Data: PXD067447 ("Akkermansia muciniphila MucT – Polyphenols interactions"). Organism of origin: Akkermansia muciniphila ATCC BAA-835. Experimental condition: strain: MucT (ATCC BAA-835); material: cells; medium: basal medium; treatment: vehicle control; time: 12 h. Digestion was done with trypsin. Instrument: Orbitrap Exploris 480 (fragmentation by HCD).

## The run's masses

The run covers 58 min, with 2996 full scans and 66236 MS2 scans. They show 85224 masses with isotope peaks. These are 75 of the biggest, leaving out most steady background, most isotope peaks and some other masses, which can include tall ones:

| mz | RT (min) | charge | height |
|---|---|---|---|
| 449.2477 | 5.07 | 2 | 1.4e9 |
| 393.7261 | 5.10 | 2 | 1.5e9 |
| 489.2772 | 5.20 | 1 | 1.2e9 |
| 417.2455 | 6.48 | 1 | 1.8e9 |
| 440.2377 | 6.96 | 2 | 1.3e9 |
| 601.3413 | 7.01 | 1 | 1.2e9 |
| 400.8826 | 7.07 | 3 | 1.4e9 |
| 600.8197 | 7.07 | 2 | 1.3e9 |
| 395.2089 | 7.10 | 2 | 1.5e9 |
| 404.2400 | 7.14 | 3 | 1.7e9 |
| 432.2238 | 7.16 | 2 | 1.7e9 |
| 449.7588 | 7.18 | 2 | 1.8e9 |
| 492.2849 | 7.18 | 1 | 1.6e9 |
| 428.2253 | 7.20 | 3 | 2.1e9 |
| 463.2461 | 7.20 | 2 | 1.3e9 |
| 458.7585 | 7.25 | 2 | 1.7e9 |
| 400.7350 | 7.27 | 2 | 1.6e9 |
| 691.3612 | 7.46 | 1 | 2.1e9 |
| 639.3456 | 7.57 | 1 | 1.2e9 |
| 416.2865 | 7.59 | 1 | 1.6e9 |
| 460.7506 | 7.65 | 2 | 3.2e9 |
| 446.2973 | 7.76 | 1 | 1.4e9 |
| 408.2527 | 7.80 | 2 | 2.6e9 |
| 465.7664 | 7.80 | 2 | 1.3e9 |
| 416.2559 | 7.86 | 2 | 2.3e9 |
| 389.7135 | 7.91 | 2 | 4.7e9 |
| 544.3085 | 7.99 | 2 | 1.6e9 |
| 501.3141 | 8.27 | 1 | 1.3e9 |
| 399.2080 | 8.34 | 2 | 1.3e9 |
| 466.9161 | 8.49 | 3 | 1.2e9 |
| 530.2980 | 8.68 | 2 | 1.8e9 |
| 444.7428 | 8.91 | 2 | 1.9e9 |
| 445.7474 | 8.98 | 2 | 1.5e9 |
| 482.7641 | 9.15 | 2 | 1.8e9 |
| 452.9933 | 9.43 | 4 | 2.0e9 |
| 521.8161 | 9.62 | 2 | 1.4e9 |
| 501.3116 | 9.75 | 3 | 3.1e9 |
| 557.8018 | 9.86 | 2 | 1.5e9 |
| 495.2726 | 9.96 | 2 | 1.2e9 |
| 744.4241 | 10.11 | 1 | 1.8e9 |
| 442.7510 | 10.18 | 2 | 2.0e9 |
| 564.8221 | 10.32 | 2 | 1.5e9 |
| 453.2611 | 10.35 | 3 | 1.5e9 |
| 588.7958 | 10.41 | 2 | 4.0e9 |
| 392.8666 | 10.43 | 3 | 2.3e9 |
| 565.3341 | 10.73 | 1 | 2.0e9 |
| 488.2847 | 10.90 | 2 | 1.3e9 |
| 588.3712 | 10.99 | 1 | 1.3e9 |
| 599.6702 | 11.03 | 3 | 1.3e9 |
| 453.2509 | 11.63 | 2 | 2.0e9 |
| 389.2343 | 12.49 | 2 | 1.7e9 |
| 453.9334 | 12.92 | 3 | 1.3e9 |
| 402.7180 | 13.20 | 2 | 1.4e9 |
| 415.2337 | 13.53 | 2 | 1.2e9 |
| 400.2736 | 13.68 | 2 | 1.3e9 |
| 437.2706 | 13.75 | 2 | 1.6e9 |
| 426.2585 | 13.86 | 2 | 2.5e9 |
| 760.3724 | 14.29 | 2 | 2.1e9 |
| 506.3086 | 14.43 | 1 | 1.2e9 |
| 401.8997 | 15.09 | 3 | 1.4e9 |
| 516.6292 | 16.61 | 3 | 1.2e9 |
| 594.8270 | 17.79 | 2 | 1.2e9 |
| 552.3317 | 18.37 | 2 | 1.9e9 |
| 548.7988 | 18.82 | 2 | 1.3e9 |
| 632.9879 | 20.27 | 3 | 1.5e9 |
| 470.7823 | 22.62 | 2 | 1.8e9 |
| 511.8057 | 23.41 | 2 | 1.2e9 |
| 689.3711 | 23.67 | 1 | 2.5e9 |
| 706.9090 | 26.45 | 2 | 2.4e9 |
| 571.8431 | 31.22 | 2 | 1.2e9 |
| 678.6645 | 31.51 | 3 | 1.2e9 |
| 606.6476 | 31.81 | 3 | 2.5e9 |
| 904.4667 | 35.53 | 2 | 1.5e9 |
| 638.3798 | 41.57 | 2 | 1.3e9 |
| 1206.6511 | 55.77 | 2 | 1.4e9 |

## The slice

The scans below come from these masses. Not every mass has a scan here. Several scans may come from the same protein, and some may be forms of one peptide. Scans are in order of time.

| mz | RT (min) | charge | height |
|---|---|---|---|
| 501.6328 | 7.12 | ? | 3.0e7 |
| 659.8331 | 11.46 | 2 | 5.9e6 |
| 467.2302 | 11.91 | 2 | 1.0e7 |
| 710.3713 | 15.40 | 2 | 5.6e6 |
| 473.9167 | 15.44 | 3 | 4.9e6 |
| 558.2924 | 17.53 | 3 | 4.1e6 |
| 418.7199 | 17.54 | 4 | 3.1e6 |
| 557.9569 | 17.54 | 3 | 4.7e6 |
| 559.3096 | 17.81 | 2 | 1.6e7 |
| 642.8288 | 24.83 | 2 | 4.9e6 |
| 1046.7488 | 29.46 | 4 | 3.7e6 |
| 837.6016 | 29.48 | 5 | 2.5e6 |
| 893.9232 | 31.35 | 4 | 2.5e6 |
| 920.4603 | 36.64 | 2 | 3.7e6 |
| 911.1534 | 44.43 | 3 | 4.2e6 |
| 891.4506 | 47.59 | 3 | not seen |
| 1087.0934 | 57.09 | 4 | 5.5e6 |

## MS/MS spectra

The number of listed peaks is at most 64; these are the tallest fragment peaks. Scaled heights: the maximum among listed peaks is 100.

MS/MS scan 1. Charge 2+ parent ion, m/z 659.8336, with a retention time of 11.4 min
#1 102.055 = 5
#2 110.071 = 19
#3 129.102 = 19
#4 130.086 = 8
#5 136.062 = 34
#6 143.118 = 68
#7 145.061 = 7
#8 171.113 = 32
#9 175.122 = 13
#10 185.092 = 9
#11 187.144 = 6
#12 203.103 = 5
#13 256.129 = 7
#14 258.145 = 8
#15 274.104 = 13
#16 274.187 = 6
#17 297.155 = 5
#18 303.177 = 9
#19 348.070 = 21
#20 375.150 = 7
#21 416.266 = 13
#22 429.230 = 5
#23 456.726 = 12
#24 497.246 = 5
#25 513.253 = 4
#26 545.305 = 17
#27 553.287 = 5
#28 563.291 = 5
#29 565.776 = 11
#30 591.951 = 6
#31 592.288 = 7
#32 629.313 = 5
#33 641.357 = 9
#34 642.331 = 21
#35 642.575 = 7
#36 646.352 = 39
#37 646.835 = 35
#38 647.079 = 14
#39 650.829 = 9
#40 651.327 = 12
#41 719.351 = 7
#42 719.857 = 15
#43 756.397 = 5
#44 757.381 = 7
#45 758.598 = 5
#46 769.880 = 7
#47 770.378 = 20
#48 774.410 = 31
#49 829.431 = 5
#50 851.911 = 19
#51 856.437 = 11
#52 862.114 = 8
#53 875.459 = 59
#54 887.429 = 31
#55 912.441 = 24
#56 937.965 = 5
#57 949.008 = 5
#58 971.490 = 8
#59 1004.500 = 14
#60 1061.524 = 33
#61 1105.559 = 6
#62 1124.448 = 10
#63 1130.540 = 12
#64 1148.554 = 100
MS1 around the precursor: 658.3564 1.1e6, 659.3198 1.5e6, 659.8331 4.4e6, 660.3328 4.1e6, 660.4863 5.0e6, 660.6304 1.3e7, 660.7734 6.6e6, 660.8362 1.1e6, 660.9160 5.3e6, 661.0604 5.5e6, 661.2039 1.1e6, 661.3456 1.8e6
Assignment: AVSGETQTELQR 99%
Identified fragments:
ion	m/z
y2 +QR	303.177
y3 +L	416.266
y4 +E	545.305
y5 +T	646.352
y6 +Q	774.410
y7 +T	875.459
y8 +E	1004.500
y9 +G	1061.524
y10 +S	1148.554
b2 +AV	171.113
b3 +S	258.145
y6-18	756.397
y6-17	757.381
y7-18(2+)	429.230
y10-18	1130.540
y10-18(2+)	565.776
b4-18	297.155
a2	143.118
precursor-18(2+)	650.829
internal SG	145.061
internal SGE	274.104
internal SGET	375.150
imm. E	102.055
precursor-18(2+)+i	651.327

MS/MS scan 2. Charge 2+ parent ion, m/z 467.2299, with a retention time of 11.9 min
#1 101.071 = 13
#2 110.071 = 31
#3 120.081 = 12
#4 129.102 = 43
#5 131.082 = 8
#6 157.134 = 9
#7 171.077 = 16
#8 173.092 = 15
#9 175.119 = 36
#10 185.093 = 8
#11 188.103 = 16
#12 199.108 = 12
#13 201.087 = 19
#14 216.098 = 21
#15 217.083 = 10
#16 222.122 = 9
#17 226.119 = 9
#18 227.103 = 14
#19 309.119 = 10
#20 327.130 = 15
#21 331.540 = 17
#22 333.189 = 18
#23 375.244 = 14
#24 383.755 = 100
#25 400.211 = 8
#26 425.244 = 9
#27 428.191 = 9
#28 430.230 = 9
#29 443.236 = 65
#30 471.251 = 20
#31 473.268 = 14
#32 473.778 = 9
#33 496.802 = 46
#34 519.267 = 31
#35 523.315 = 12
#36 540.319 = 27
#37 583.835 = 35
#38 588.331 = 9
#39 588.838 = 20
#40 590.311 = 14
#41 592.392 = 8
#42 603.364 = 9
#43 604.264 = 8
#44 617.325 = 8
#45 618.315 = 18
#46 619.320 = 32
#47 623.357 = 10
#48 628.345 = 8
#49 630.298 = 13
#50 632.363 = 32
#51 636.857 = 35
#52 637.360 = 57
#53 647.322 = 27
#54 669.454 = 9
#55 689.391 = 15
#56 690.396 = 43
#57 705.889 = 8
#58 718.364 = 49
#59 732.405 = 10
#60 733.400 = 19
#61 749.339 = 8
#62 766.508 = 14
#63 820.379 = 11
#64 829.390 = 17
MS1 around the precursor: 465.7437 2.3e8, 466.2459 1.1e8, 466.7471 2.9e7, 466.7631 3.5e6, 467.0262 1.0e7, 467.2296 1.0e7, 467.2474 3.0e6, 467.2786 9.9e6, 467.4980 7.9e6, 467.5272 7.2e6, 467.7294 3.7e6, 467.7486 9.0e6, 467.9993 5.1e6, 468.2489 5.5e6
Assignment: NTAQWGTR 99%
Identified fragments:
ion	m/z
y1 +R	175.119
y3 +GT	333.189
y4 +W	519.267
y5 +Q	647.322
y6 +A	718.364
b2 +NT	216.098
y5-17	630.298
a2	188.103
imm. Q	101.071

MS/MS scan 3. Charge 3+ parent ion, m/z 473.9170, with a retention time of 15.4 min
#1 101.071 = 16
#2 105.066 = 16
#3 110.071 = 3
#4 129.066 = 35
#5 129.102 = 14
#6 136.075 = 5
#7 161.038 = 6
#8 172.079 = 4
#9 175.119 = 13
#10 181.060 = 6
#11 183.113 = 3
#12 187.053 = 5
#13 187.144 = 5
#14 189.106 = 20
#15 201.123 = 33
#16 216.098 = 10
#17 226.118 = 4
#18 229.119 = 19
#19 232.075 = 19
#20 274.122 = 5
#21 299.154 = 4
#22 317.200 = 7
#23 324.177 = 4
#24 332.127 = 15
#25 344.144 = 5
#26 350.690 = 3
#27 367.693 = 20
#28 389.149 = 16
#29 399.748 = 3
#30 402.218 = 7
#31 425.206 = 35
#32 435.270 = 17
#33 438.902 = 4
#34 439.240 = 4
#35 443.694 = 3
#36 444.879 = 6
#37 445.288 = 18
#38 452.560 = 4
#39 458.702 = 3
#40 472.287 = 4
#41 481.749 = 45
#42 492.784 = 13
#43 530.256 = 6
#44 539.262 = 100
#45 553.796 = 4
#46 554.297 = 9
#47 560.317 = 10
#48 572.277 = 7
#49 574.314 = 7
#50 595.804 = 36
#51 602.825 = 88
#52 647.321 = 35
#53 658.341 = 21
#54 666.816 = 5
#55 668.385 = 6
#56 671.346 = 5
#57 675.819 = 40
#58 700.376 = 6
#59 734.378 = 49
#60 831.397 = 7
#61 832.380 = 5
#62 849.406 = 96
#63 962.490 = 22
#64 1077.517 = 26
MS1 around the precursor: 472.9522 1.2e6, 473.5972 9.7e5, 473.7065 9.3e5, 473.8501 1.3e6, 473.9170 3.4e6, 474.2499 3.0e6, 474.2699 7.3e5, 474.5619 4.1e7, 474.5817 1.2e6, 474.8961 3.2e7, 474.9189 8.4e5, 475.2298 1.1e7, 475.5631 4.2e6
Assignment: SQGYDALGRPVTR 99%
Identified fragments:
ion	m/z
y1 +R	175.119
y4 +PVT	472.287
y7(2+) +LGR	399.748
y8(2+) +A	435.270
y9(2+) +D	492.784
y10(2+) +Y	574.314
y11(2+) +G	602.825
y11(3+)	402.218
b2 +SQ	216.098
y6-17	668.385
y12-17(2+)	658.341
imm. Q	101.071
imm. Y	136.075
Probably co-isolated: AGCLDIDSSDKAAR (3+), giving b2 129.066, b3 232.075, y4 445.288, y5 560.317, y7 734.378, y8 849.406, y9 962.490, y10 1077.517

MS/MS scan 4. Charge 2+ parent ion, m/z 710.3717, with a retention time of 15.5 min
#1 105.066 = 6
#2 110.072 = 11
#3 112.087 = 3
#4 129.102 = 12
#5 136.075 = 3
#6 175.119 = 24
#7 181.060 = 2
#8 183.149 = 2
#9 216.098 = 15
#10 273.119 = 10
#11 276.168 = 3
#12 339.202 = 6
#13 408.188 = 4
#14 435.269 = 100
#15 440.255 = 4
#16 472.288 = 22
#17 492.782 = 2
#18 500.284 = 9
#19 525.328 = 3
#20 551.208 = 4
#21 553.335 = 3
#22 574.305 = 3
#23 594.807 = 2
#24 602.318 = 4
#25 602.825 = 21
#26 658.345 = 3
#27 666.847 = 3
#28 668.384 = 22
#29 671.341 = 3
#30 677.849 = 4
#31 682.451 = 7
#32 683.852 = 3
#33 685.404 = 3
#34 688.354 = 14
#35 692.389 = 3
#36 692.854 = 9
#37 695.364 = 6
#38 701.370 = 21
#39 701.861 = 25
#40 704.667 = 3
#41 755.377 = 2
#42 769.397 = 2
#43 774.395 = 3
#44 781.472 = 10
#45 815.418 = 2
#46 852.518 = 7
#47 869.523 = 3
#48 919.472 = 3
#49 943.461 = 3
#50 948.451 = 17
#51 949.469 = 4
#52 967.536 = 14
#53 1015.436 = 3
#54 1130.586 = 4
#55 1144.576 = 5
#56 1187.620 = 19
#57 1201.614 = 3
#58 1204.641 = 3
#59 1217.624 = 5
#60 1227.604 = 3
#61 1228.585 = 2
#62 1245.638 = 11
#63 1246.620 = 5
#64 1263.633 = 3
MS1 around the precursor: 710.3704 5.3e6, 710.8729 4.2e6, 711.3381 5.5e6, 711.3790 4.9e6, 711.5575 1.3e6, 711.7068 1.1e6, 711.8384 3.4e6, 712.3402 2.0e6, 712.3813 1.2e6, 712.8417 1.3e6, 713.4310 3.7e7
The same neutral mass as scan 3, in a different charge state and at about the same time. The peaks in common include scan 3's b2, y1, y4, y8(2+), y9(2+), y10(2+) and y11(2+).
Assignment: SQGYDALGRPVTR 99%
Identified fragments:
ion	m/z
y1 +R	175.119
y2 +T	276.168
y4 +PV	472.288
y6 +GR	685.404
y8 +AL	869.523
y8(2+)	435.269
y9(2+) +D	492.782
y10(2+) +Y	574.305
y11 +G	1204.641
y11(2+)	602.825
y12(2+) +Q	666.847
b2 +SQ	216.098
b3 +G	273.119
b5 +YD	551.208
b9	948.451
b11 +PV	1144.576
y6-17	668.384
y7-17	781.472
y9-17	967.536
y10-17	1130.586
y11-17	1187.620
y12-17(2+)	658.345
b12-18	1227.604
b12-17	1228.585
precursor-18(2+)	701.370
precursor-17(2+)	701.861
imm. R-17	112.087
imm. Y	136.075

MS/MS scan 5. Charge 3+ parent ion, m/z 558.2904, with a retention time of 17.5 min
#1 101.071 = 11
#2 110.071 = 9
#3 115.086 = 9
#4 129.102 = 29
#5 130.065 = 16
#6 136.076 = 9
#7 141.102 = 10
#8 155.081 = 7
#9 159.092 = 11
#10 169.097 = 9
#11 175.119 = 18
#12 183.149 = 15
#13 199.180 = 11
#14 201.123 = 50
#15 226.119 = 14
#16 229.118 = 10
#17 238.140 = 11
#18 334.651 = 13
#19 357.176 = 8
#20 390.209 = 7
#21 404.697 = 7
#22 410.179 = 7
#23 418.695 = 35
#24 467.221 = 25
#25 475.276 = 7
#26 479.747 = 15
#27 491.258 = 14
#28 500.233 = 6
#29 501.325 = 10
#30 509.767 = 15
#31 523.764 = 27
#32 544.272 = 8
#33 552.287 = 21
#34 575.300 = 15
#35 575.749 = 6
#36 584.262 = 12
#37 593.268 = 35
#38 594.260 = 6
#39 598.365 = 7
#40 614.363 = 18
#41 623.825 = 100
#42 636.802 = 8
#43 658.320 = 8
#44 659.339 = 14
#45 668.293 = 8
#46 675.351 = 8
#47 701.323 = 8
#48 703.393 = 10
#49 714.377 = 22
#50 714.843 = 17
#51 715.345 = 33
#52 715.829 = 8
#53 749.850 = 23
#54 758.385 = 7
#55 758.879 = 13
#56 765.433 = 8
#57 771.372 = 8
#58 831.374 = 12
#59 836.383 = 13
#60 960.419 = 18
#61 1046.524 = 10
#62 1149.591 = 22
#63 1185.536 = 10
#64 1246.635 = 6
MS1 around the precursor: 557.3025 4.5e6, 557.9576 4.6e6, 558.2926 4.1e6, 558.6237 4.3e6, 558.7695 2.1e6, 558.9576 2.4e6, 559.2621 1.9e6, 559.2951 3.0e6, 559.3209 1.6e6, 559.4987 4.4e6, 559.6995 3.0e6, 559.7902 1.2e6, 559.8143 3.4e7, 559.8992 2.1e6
Assignment: LLSRDEPWAESGRR as its M+1 isotope 75%; or another sequence or form 25%
Identified fragments:
ion	m/z
y1 +R	175.119
y4 +SGR	475.276
y4(2+)	238.140
y6 +AE	675.351
y8(2+) +PW	479.747
y9(2+) +E	544.272
b6	714.377
y6-17	658.320
y10-17	1185.536
y10-17(2+)	593.268
y13-17(2+)	771.372
a2	199.180
precursor-17(3+)	552.287
imm. W	159.092

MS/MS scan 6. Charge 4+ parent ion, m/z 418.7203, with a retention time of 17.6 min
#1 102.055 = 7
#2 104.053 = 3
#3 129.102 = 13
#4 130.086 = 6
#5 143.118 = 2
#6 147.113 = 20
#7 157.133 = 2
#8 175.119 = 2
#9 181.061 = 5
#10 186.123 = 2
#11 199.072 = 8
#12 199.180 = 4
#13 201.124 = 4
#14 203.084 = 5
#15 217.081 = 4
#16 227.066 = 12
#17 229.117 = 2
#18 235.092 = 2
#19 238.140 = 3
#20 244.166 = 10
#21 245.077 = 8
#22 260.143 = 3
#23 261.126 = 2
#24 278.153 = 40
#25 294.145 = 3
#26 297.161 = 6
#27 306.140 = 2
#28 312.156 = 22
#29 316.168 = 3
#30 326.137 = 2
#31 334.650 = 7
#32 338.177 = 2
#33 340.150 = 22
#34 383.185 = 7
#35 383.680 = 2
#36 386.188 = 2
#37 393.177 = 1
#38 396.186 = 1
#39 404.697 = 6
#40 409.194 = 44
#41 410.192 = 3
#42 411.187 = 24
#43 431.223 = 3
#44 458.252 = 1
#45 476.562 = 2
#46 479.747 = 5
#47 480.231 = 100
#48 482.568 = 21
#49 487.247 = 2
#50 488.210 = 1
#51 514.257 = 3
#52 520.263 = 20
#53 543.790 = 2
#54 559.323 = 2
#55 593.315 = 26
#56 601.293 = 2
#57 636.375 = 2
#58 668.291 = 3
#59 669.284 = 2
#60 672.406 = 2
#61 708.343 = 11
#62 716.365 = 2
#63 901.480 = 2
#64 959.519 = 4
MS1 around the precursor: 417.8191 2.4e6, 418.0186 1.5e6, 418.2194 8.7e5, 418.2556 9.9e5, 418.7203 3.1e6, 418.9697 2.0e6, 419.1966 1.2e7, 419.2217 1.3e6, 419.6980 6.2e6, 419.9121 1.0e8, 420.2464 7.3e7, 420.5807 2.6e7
Assignment: LLSRDEPWAESGRR 90%
Identified fragments:
ion	m/z
y1 +R	175.119
y3(3+) +GR	130.086
y4(2+) +S	238.140
y6(2+) +AE	338.177
y7(2+) +W	431.223
y8(2+) +P	479.747
y12(3+)	482.568
y13(3+) +L	520.263
y4-17	458.252
y5-17(2+)	294.145
a2	199.180
imm. E	102.055
Probably co-isolated: EDIAMMK (2+), giving y1 147.113, b2 245.077, y2 278.153, y3 409.194, y4 480.231, y5 593.315, y6 708.343

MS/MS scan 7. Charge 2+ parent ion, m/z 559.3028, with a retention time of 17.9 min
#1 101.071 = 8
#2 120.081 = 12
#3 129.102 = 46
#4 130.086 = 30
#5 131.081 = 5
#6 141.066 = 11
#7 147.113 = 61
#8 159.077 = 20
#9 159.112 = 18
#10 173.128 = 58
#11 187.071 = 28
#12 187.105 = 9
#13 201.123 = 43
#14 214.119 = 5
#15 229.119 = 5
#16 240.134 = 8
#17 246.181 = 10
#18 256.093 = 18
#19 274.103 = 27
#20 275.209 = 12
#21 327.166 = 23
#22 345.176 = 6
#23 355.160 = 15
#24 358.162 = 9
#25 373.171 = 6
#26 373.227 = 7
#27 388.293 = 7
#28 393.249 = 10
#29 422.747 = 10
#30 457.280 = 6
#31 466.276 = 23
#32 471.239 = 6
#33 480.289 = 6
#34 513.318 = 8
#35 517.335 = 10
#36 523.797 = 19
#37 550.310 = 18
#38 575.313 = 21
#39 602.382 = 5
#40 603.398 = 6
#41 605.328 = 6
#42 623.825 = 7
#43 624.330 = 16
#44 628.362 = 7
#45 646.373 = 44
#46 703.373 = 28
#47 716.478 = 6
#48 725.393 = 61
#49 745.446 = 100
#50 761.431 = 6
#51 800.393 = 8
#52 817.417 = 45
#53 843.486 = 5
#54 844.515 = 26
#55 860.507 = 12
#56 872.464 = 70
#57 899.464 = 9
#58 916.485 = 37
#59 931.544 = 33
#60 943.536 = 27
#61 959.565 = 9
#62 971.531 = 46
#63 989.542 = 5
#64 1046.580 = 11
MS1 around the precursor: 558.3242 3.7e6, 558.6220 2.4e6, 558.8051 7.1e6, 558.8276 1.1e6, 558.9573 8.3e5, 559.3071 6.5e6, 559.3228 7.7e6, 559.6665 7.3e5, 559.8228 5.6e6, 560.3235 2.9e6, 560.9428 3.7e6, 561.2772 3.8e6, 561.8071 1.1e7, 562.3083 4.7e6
Assignment: SIVNGAGETLR as its M+1 isotope 75%; or another sequence or form 25%
Identified fragments:
ion	m/z
y5	575.313
y7 +GA	703.373
y8 +N	817.417
y9 +V	916.485
b2 +SI	201.123
y8-17	800.393
y9-17	899.464
a2	173.128

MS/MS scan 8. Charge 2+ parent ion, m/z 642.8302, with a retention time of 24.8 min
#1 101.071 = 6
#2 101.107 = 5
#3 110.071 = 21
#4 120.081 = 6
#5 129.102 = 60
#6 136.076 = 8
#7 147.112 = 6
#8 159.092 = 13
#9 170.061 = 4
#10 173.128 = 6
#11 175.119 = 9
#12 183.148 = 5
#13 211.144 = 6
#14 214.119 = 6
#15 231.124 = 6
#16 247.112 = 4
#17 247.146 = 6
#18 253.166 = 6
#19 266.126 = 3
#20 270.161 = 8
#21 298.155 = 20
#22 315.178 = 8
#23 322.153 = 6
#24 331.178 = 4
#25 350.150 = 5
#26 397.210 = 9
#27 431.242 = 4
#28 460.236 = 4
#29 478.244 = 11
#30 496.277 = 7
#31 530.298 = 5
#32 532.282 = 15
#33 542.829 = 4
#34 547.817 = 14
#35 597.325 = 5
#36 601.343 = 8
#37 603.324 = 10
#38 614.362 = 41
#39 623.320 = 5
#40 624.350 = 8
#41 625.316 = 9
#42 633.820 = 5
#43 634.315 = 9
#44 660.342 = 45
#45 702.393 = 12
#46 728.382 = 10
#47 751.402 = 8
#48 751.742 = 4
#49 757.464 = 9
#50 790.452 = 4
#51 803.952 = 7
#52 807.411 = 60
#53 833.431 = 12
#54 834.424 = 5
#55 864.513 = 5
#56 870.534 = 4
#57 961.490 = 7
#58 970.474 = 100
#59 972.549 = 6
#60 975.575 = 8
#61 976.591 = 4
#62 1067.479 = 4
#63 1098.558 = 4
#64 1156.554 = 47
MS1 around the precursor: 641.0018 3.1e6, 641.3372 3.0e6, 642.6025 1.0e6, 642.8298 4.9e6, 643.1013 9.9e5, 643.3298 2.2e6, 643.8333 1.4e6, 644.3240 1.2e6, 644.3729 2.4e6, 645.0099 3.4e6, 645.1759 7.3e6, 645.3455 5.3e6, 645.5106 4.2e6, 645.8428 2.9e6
Assignment: KWYFGAGGSVGR 99%
Identified fragments:
ion	m/z
y1 +R	175.119
y6	532.282
y7 +A	603.324
y8 +G	660.342
y9 +F	807.411
y10 +Y	970.474
y11 +W	1156.554
b2 +KW	315.178
b3 +Y	478.244
b4 +F	625.316
b2-17	298.155
b3-18	460.236
a1	101.107
precursor-18(2+)	633.820
precursor-17(2+)	634.315
internal WY-28	322.153
internal WY	350.150
imm. F	120.081
imm. Y	136.076
imm. W	159.092

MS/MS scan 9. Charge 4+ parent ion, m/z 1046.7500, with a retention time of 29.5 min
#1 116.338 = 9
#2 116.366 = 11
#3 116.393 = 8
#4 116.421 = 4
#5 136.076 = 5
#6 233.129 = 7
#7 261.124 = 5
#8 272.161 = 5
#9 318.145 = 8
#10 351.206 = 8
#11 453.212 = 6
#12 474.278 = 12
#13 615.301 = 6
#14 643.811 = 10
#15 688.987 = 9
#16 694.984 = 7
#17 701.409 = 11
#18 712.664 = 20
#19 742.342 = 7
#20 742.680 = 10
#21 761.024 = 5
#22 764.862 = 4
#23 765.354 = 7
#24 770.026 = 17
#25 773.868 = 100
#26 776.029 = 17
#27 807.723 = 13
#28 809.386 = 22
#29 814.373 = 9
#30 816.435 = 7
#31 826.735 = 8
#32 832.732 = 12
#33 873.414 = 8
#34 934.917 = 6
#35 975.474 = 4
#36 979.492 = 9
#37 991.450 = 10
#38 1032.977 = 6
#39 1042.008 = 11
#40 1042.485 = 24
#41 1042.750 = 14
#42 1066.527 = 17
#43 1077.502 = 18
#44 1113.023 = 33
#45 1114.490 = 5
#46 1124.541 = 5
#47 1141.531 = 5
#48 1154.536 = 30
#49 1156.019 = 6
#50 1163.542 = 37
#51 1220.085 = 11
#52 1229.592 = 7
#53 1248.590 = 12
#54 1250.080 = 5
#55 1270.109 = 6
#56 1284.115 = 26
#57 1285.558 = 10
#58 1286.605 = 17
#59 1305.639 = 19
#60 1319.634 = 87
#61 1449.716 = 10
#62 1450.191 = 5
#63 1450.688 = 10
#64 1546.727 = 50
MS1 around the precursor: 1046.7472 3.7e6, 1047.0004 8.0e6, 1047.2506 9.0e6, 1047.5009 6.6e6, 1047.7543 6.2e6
Assignment: GTEPARSDSFSYNGRNELTAATLGAAPYGYSYDNIGNRK 90%
Identified fragments:
ion	m/z
y4	474.278
y6 +NI	701.409
y6(2+)	351.206
y7 +D	816.435
y8 +Y	979.492
y9 +S	1066.527
y10 +Y	1229.592
y10(2+)	615.301
y11 +G	1286.605
y11(2+)	643.811
y13 +PY	1546.727
y13(2+)	773.868
y14(2+) +A	809.386
y16(2+) +GA	873.414
b8	814.373
b17(2+)	934.917
b18(2+) +L	991.450
b19(3+) +T	694.984
b20(2+) +A	1077.502
b21(2+) +A	1113.023
b21(3+)	742.342
b22(2+) +T	1163.542
b22(3+)	776.029
b23(2+) +L	1220.085
b24(2+) +G	1248.590
b24(3+)	832.732
b25(2+) +A	1284.115
b26(2+) +A	1319.634
y13-18(2+)	764.862
y13-17(2+)	765.354
b19-18(2+)	1032.977
b22-18(2+)	1154.536
precursor-17(4+)	1042.485
internal PY-28	233.129
internal PY	261.124
internal TLG	272.161
internal PYG	318.145
imm. Y	136.076
b21(3+)+i	742.680

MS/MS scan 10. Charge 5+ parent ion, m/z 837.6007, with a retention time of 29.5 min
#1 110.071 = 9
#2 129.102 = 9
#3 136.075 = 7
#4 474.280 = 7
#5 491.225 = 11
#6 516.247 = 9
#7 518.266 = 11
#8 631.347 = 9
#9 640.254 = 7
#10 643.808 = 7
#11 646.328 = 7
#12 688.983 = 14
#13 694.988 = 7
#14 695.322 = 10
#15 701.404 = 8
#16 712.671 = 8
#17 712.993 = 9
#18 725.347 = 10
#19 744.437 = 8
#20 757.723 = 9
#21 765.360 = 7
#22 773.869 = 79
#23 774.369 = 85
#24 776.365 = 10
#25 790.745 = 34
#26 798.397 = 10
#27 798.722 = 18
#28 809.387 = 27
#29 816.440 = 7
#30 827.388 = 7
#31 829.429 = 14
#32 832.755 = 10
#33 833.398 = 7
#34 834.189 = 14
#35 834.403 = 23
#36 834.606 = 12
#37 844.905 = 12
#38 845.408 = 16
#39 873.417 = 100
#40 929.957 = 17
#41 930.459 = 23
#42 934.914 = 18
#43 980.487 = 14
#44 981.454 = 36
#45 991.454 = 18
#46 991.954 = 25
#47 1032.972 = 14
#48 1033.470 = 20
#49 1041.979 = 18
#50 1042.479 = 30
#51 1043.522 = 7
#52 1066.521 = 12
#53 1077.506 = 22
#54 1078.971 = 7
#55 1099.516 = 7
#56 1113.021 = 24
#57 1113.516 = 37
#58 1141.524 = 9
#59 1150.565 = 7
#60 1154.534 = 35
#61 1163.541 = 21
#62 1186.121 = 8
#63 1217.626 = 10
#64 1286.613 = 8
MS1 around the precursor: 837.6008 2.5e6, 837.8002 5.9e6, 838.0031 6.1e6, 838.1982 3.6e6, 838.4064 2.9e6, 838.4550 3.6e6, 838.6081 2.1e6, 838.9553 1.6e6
The same neutral mass as scan 9, at another charge and at about the same time. Recurring here: scan 9's y6, y7, y9, y11, y11(2+), y13(2+), y14(2+) and y16(2+).
Assignment: GTEPARSDSFSYNGRNELTAATLGAAPYGYSYDNIGNRK 90%
Identified fragments:
ion	m/z
y4	474.280
y6 +NI	701.404
y7 +D	816.440
y9 +SY	1066.521
y11 +GY	1286.613
y11(2+)	643.808
y12(2+) +Y	725.347
y13(2+) +P	773.869
y13(3+)	516.247
y14(2+) +A	809.387
y15(2+) +A	844.905
y16(2+) +G	873.417
y17(2+) +L	929.957
y18(2+) +T	980.487
b17(2+)	934.914
b18(2+) +L	991.454
b19(2+) +T	1041.979
b19(3+)	694.988
b20(2+) +A	1077.506
b21(2+) +A	1113.021
b22(2+) +T	1163.541
y1-18	129.102
y13-17(2+)	765.360
b19-18(2+)	1032.972
b19-17(2+)	1033.470
b22-18(2+)	1154.534
precursor-17(5+)	834.189
imm. Y	136.075
b19(3+)+i	695.322
y13(2+)+i	774.369
y15(2+)+i	845.408
y17(2+)+i	930.459
b18(2+)+i	991.954
b19(2+)+i	1042.479
b21(2+)+i	1113.516

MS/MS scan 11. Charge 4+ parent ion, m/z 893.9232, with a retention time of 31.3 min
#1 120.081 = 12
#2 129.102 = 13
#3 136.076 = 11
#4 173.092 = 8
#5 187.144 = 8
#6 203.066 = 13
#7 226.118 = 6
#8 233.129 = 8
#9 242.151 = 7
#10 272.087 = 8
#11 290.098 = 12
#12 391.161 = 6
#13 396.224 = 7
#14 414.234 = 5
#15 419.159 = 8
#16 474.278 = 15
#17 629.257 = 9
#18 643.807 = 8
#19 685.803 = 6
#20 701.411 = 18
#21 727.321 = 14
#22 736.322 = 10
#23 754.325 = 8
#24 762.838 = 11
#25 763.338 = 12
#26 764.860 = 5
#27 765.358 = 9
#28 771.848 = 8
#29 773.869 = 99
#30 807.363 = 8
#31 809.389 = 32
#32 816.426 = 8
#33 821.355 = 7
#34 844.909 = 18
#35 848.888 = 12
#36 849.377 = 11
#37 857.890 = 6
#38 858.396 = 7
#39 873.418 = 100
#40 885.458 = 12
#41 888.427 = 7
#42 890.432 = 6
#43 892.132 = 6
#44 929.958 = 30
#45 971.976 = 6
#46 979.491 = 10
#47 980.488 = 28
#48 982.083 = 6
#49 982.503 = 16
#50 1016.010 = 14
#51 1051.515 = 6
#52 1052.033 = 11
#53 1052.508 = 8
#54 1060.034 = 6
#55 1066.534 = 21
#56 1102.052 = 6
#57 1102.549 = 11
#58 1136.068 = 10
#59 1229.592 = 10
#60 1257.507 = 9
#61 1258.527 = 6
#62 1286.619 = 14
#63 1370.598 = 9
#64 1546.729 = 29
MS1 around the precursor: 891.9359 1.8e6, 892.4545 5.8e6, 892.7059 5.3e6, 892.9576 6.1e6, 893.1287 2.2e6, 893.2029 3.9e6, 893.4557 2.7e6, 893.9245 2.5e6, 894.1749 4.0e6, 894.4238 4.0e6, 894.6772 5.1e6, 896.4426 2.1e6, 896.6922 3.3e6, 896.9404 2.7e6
Compared with scan 10, the neutral mass is about 611.30 Da lighter. Shared peaks include that scan's y11, y11(2+), y13(2+), y14(2+), y15(2+), y16(2+), y17(2+) and y18(2+). Shifted by that mass, divided by the ion's charge: scan 10's b17(2+) to 629.257 (b11(2+) here), b18(2+) to 685.803 (b12(2+) here), b19(2+) to 736.322 (b13(2+) here), b20(2+) to 771.848 (b14(2+) here), b21(2+) to 807.363 (b15(2+) here).
Assignment: SDSFSYNGRNELTAATLGAAPYGYSYDNIGNRK 99%
Identified fragments:
ion	m/z
y4	474.278
y6 +NI	701.411
y7 +D	816.426
y8 +Y	979.491
y9 +S	1066.534
y10 +Y	1229.592
y11 +G	1286.619
y11(2+)	643.807
y13 +PY	1546.729
y13(2+)	773.869
y14(2+) +A	809.389
y15(2+) +A	844.909
y16(2+) +G	873.418
y17(2+) +L	929.958
y18(2+) +T	980.488
y19(2+) +A	1016.010
y20(2+) +A	1051.515
y21(2+) +T	1102.052
b2 +SD	203.066
b3 +S	290.098
b11	1257.507
b11(2+)	629.257
b12 +L	1370.598
b12(2+)	685.803
b13(2+) +T	736.322
b14(2+) +A	771.848
b15(2+) +A	807.363
b16(2+) +T	857.890
y1-18	129.102
y13-18(2+)	764.860
y13-17(2+)	765.358
y18-17(2+)	971.976
b3-18	272.087
b4-18	419.159
b13-18(2+)	727.321
b14-18(2+)	762.838
b14-17(2+)	763.338
b16-18(2+)	848.888
b16-17(2+)	849.377
internal TA	173.092
internal LGA	242.151
imm. F	120.081
imm. Y	136.076
b16(2+)+i	858.396
y21(2+)+i	1102.549

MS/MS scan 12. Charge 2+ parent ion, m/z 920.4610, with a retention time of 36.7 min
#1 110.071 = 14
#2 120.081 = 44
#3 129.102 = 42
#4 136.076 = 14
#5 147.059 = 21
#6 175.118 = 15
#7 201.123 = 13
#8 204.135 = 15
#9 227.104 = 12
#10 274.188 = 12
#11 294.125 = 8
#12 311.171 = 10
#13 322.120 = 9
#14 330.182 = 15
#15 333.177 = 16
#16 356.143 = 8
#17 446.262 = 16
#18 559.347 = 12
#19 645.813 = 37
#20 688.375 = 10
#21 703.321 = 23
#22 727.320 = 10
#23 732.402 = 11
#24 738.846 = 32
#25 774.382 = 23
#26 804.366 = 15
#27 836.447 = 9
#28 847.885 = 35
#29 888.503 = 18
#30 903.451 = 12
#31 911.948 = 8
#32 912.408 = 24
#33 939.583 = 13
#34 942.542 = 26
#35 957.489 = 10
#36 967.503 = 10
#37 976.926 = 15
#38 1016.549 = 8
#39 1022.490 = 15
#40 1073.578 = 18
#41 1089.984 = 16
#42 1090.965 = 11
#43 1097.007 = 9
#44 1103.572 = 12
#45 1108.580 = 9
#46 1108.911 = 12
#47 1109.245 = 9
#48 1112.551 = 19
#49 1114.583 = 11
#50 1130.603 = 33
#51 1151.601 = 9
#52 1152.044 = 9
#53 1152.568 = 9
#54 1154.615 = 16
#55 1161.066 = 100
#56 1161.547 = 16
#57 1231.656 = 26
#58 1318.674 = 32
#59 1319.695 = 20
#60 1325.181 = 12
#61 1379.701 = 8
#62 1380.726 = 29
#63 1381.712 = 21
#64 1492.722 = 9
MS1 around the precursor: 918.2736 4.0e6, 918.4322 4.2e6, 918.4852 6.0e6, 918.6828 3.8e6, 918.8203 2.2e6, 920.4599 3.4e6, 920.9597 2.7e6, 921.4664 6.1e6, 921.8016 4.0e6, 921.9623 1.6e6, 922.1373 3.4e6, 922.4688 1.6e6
Assignment: GMEAAPEPDPLPFEAIR 90%
Identified fragments:
ion	m/z
y1 +R	175.118
y6	732.402
y8 +PL	942.542
y10 +PD	1154.615
y12 +PE	1380.726
precursor-17(2+)	911.948
imm. F	120.081

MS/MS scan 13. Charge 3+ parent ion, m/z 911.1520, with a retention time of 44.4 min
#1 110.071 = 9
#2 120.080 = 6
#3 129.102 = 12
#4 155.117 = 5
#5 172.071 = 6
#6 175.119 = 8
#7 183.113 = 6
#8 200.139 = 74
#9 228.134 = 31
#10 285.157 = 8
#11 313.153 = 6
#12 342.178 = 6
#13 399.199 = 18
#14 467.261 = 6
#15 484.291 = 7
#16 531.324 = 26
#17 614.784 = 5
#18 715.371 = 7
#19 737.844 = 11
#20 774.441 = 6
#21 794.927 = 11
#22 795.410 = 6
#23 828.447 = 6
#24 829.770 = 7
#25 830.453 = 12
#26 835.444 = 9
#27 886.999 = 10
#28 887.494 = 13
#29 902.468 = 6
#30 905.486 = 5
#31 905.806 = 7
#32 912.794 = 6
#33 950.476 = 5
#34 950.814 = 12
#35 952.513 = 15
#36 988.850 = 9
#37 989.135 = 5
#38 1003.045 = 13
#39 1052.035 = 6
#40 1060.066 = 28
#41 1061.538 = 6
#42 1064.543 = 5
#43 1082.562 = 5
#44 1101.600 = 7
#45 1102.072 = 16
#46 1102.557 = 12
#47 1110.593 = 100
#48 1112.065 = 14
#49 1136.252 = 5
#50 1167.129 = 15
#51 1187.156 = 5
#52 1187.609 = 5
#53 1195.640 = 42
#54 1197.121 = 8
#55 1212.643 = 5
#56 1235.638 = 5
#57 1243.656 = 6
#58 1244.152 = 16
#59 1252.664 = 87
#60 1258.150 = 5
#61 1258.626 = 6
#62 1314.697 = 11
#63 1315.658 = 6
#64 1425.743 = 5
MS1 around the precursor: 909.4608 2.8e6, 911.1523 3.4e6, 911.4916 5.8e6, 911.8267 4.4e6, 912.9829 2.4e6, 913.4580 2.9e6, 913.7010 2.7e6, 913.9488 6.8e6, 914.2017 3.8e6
Assignment: NINGITNTMLASSLRELEKDGLVSR 99%
Identified fragments:
ion	m/z
y1 +R	175.119
y5	531.324
y7 +KD	774.441
y14(2+)	794.927
y15(2+) +A	830.453
y16(2+) +L	886.999
y17(2+) +M	952.513
y18(2+) +T	1003.045
y19(2+) +N	1060.066
y20(2+) +T	1110.593
y21(2+) +I	1167.129
y22(2+) +G	1195.640
y23(2+) +N	1252.664
y23(3+)	835.444
b2 +NI	228.134
b3 +N	342.178
b4 +G	399.199
b23(2+)	1235.638
y20-17(2+)	1102.072
y23-18(2+)	1243.656
y23-17(2+)	1244.152
a2	200.139
precursor-17(3+)	905.486
internal NG	172.071
internal ING	285.157
y16(2+)+i	887.494

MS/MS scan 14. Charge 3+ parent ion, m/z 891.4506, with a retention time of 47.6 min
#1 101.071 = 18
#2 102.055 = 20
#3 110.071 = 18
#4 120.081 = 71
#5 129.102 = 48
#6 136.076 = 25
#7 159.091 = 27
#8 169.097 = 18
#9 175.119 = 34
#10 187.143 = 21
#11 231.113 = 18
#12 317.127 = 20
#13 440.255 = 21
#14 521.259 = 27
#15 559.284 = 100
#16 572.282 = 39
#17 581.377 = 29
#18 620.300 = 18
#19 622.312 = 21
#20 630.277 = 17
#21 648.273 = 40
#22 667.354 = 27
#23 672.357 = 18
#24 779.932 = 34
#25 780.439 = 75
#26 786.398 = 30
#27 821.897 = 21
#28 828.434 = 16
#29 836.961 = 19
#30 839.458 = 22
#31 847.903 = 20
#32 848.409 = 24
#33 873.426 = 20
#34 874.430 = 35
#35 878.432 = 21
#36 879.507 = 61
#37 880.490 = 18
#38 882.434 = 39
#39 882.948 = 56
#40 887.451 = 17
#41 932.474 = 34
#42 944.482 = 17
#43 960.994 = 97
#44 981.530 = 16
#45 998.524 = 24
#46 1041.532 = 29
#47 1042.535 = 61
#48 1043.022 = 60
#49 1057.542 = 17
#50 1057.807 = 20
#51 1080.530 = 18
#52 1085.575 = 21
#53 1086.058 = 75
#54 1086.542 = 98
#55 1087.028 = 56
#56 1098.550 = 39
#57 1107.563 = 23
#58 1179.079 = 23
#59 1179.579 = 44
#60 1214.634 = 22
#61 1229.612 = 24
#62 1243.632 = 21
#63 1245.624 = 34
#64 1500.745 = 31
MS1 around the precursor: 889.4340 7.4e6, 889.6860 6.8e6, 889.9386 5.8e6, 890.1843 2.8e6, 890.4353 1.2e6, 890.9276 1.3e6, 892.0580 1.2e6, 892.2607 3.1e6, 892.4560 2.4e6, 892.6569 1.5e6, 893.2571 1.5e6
Assignment: ITTWSYGVEQAQDEVYRVVTATR 90%
Identified fragments:
ion	m/z
y1 +R	175.119
y15(2+)	882.948
y16(2+) +V	932.474
y17(2+) +G	960.994
y18(2+) +Y	1042.535
y19(2+) +S	1086.058
y20(2+) +W	1179.079
y21(2+) +T	1229.612
y15-17(2+)	874.430
a2	187.143
imm. Q	101.071
imm. E	102.055
imm. Y	136.076
imm. W	159.091
y20(2+)+i	1179.579

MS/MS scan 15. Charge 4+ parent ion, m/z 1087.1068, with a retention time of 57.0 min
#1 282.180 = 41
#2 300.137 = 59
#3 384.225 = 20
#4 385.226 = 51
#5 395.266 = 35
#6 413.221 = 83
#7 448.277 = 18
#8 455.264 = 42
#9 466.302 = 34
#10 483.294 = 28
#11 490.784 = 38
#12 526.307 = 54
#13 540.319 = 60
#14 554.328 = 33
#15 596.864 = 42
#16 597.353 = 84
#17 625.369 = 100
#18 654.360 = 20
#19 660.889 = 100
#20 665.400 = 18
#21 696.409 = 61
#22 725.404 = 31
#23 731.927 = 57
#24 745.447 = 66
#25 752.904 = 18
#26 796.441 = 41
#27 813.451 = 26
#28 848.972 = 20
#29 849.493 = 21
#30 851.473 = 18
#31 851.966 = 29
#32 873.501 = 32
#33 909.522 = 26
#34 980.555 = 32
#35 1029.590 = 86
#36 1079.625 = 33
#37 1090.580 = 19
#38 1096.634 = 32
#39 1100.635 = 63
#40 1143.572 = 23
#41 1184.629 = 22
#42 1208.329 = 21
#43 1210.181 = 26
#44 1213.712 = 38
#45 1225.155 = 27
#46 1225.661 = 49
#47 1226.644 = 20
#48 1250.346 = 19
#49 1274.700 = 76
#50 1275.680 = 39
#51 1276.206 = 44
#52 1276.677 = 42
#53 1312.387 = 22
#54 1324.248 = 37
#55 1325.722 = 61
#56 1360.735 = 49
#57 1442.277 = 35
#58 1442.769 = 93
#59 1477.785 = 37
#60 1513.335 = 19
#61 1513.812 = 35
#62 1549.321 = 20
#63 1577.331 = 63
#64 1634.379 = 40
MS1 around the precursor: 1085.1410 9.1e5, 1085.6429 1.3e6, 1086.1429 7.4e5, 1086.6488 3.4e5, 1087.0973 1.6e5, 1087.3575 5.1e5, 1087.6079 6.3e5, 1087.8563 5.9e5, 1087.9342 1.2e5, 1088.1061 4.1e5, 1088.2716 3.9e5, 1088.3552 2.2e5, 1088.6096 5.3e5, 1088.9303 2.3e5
Assignment: no reliable match

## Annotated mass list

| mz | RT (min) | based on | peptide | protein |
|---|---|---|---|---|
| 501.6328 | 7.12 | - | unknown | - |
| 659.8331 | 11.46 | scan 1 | AVSGETQTELQR | YD repeat protein (B2UPT2) |
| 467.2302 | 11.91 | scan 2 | NTAQWGTR | YD repeat protein (B2UPT2) |
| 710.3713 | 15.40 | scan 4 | SQGYDALGRPVTR | YD repeat protein (B2UPT2) |
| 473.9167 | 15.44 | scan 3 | SQGYDALGRPVTR | YD repeat protein (B2UPT2) |
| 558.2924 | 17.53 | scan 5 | LLSRDEPWAESGRR as its M+1 isotope (uncertain) | YD repeat protein (B2UPT2), if the peptide is right |
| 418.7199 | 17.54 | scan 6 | LLSRDEPWAESGRR | YD repeat protein (B2UPT2) |
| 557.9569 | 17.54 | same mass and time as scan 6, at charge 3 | LLSRDEPWAESGRR | YD repeat protein (B2UPT2) |
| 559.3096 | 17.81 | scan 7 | SIVNGAGETLR as its M+1 isotope (uncertain) | YD repeat protein (B2UPT2), if the peptide is right |
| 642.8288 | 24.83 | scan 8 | KWYFGAGGSVGR | YD repeat protein (B2UPT2) |
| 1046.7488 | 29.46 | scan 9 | GTEPARSDSFSYNGRNELTAATLGAAPYGYSYDNIGNRK | YD repeat protein (B2UPT2) |
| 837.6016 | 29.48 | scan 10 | GTEPARSDSFSYNGRNELTAATLGAAPYGYSYDNIGNRK | YD repeat protein (B2UPT2) |
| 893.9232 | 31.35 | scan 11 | SDSFSYNGRNELTAATLGAAPYGYSYDNIGNRK | YD repeat protein (B2UPT2) |
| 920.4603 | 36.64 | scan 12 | GMEAAPEPDPLPFEAIR | YD repeat protein (B2UPT2) |
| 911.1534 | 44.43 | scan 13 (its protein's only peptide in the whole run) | NINGITNTMLASSLRELEKDGLVSR | Transcriptional regulator, HxlR family (B2UPY6) (rests on one peptide) |
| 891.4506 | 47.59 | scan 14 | ITTWSYGVEQAQDEVYRVVTATR | YD repeat protein (B2UPT2) |
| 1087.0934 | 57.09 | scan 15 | unknown | - |

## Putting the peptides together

- Scans 1, 2, 3, 4, 6, 8, 9, 10, 11, 12 and 14: 9 peptides of YD repeat protein (Amuc_2152, B2UPT2). These scans cover residues 14-25, 27-43, 565-578, 914-925, 1004-1026, 1184-1191, 1439-1451 and 1456-1494 of its 1912 residues. Scans 5 and 7 may belong here too.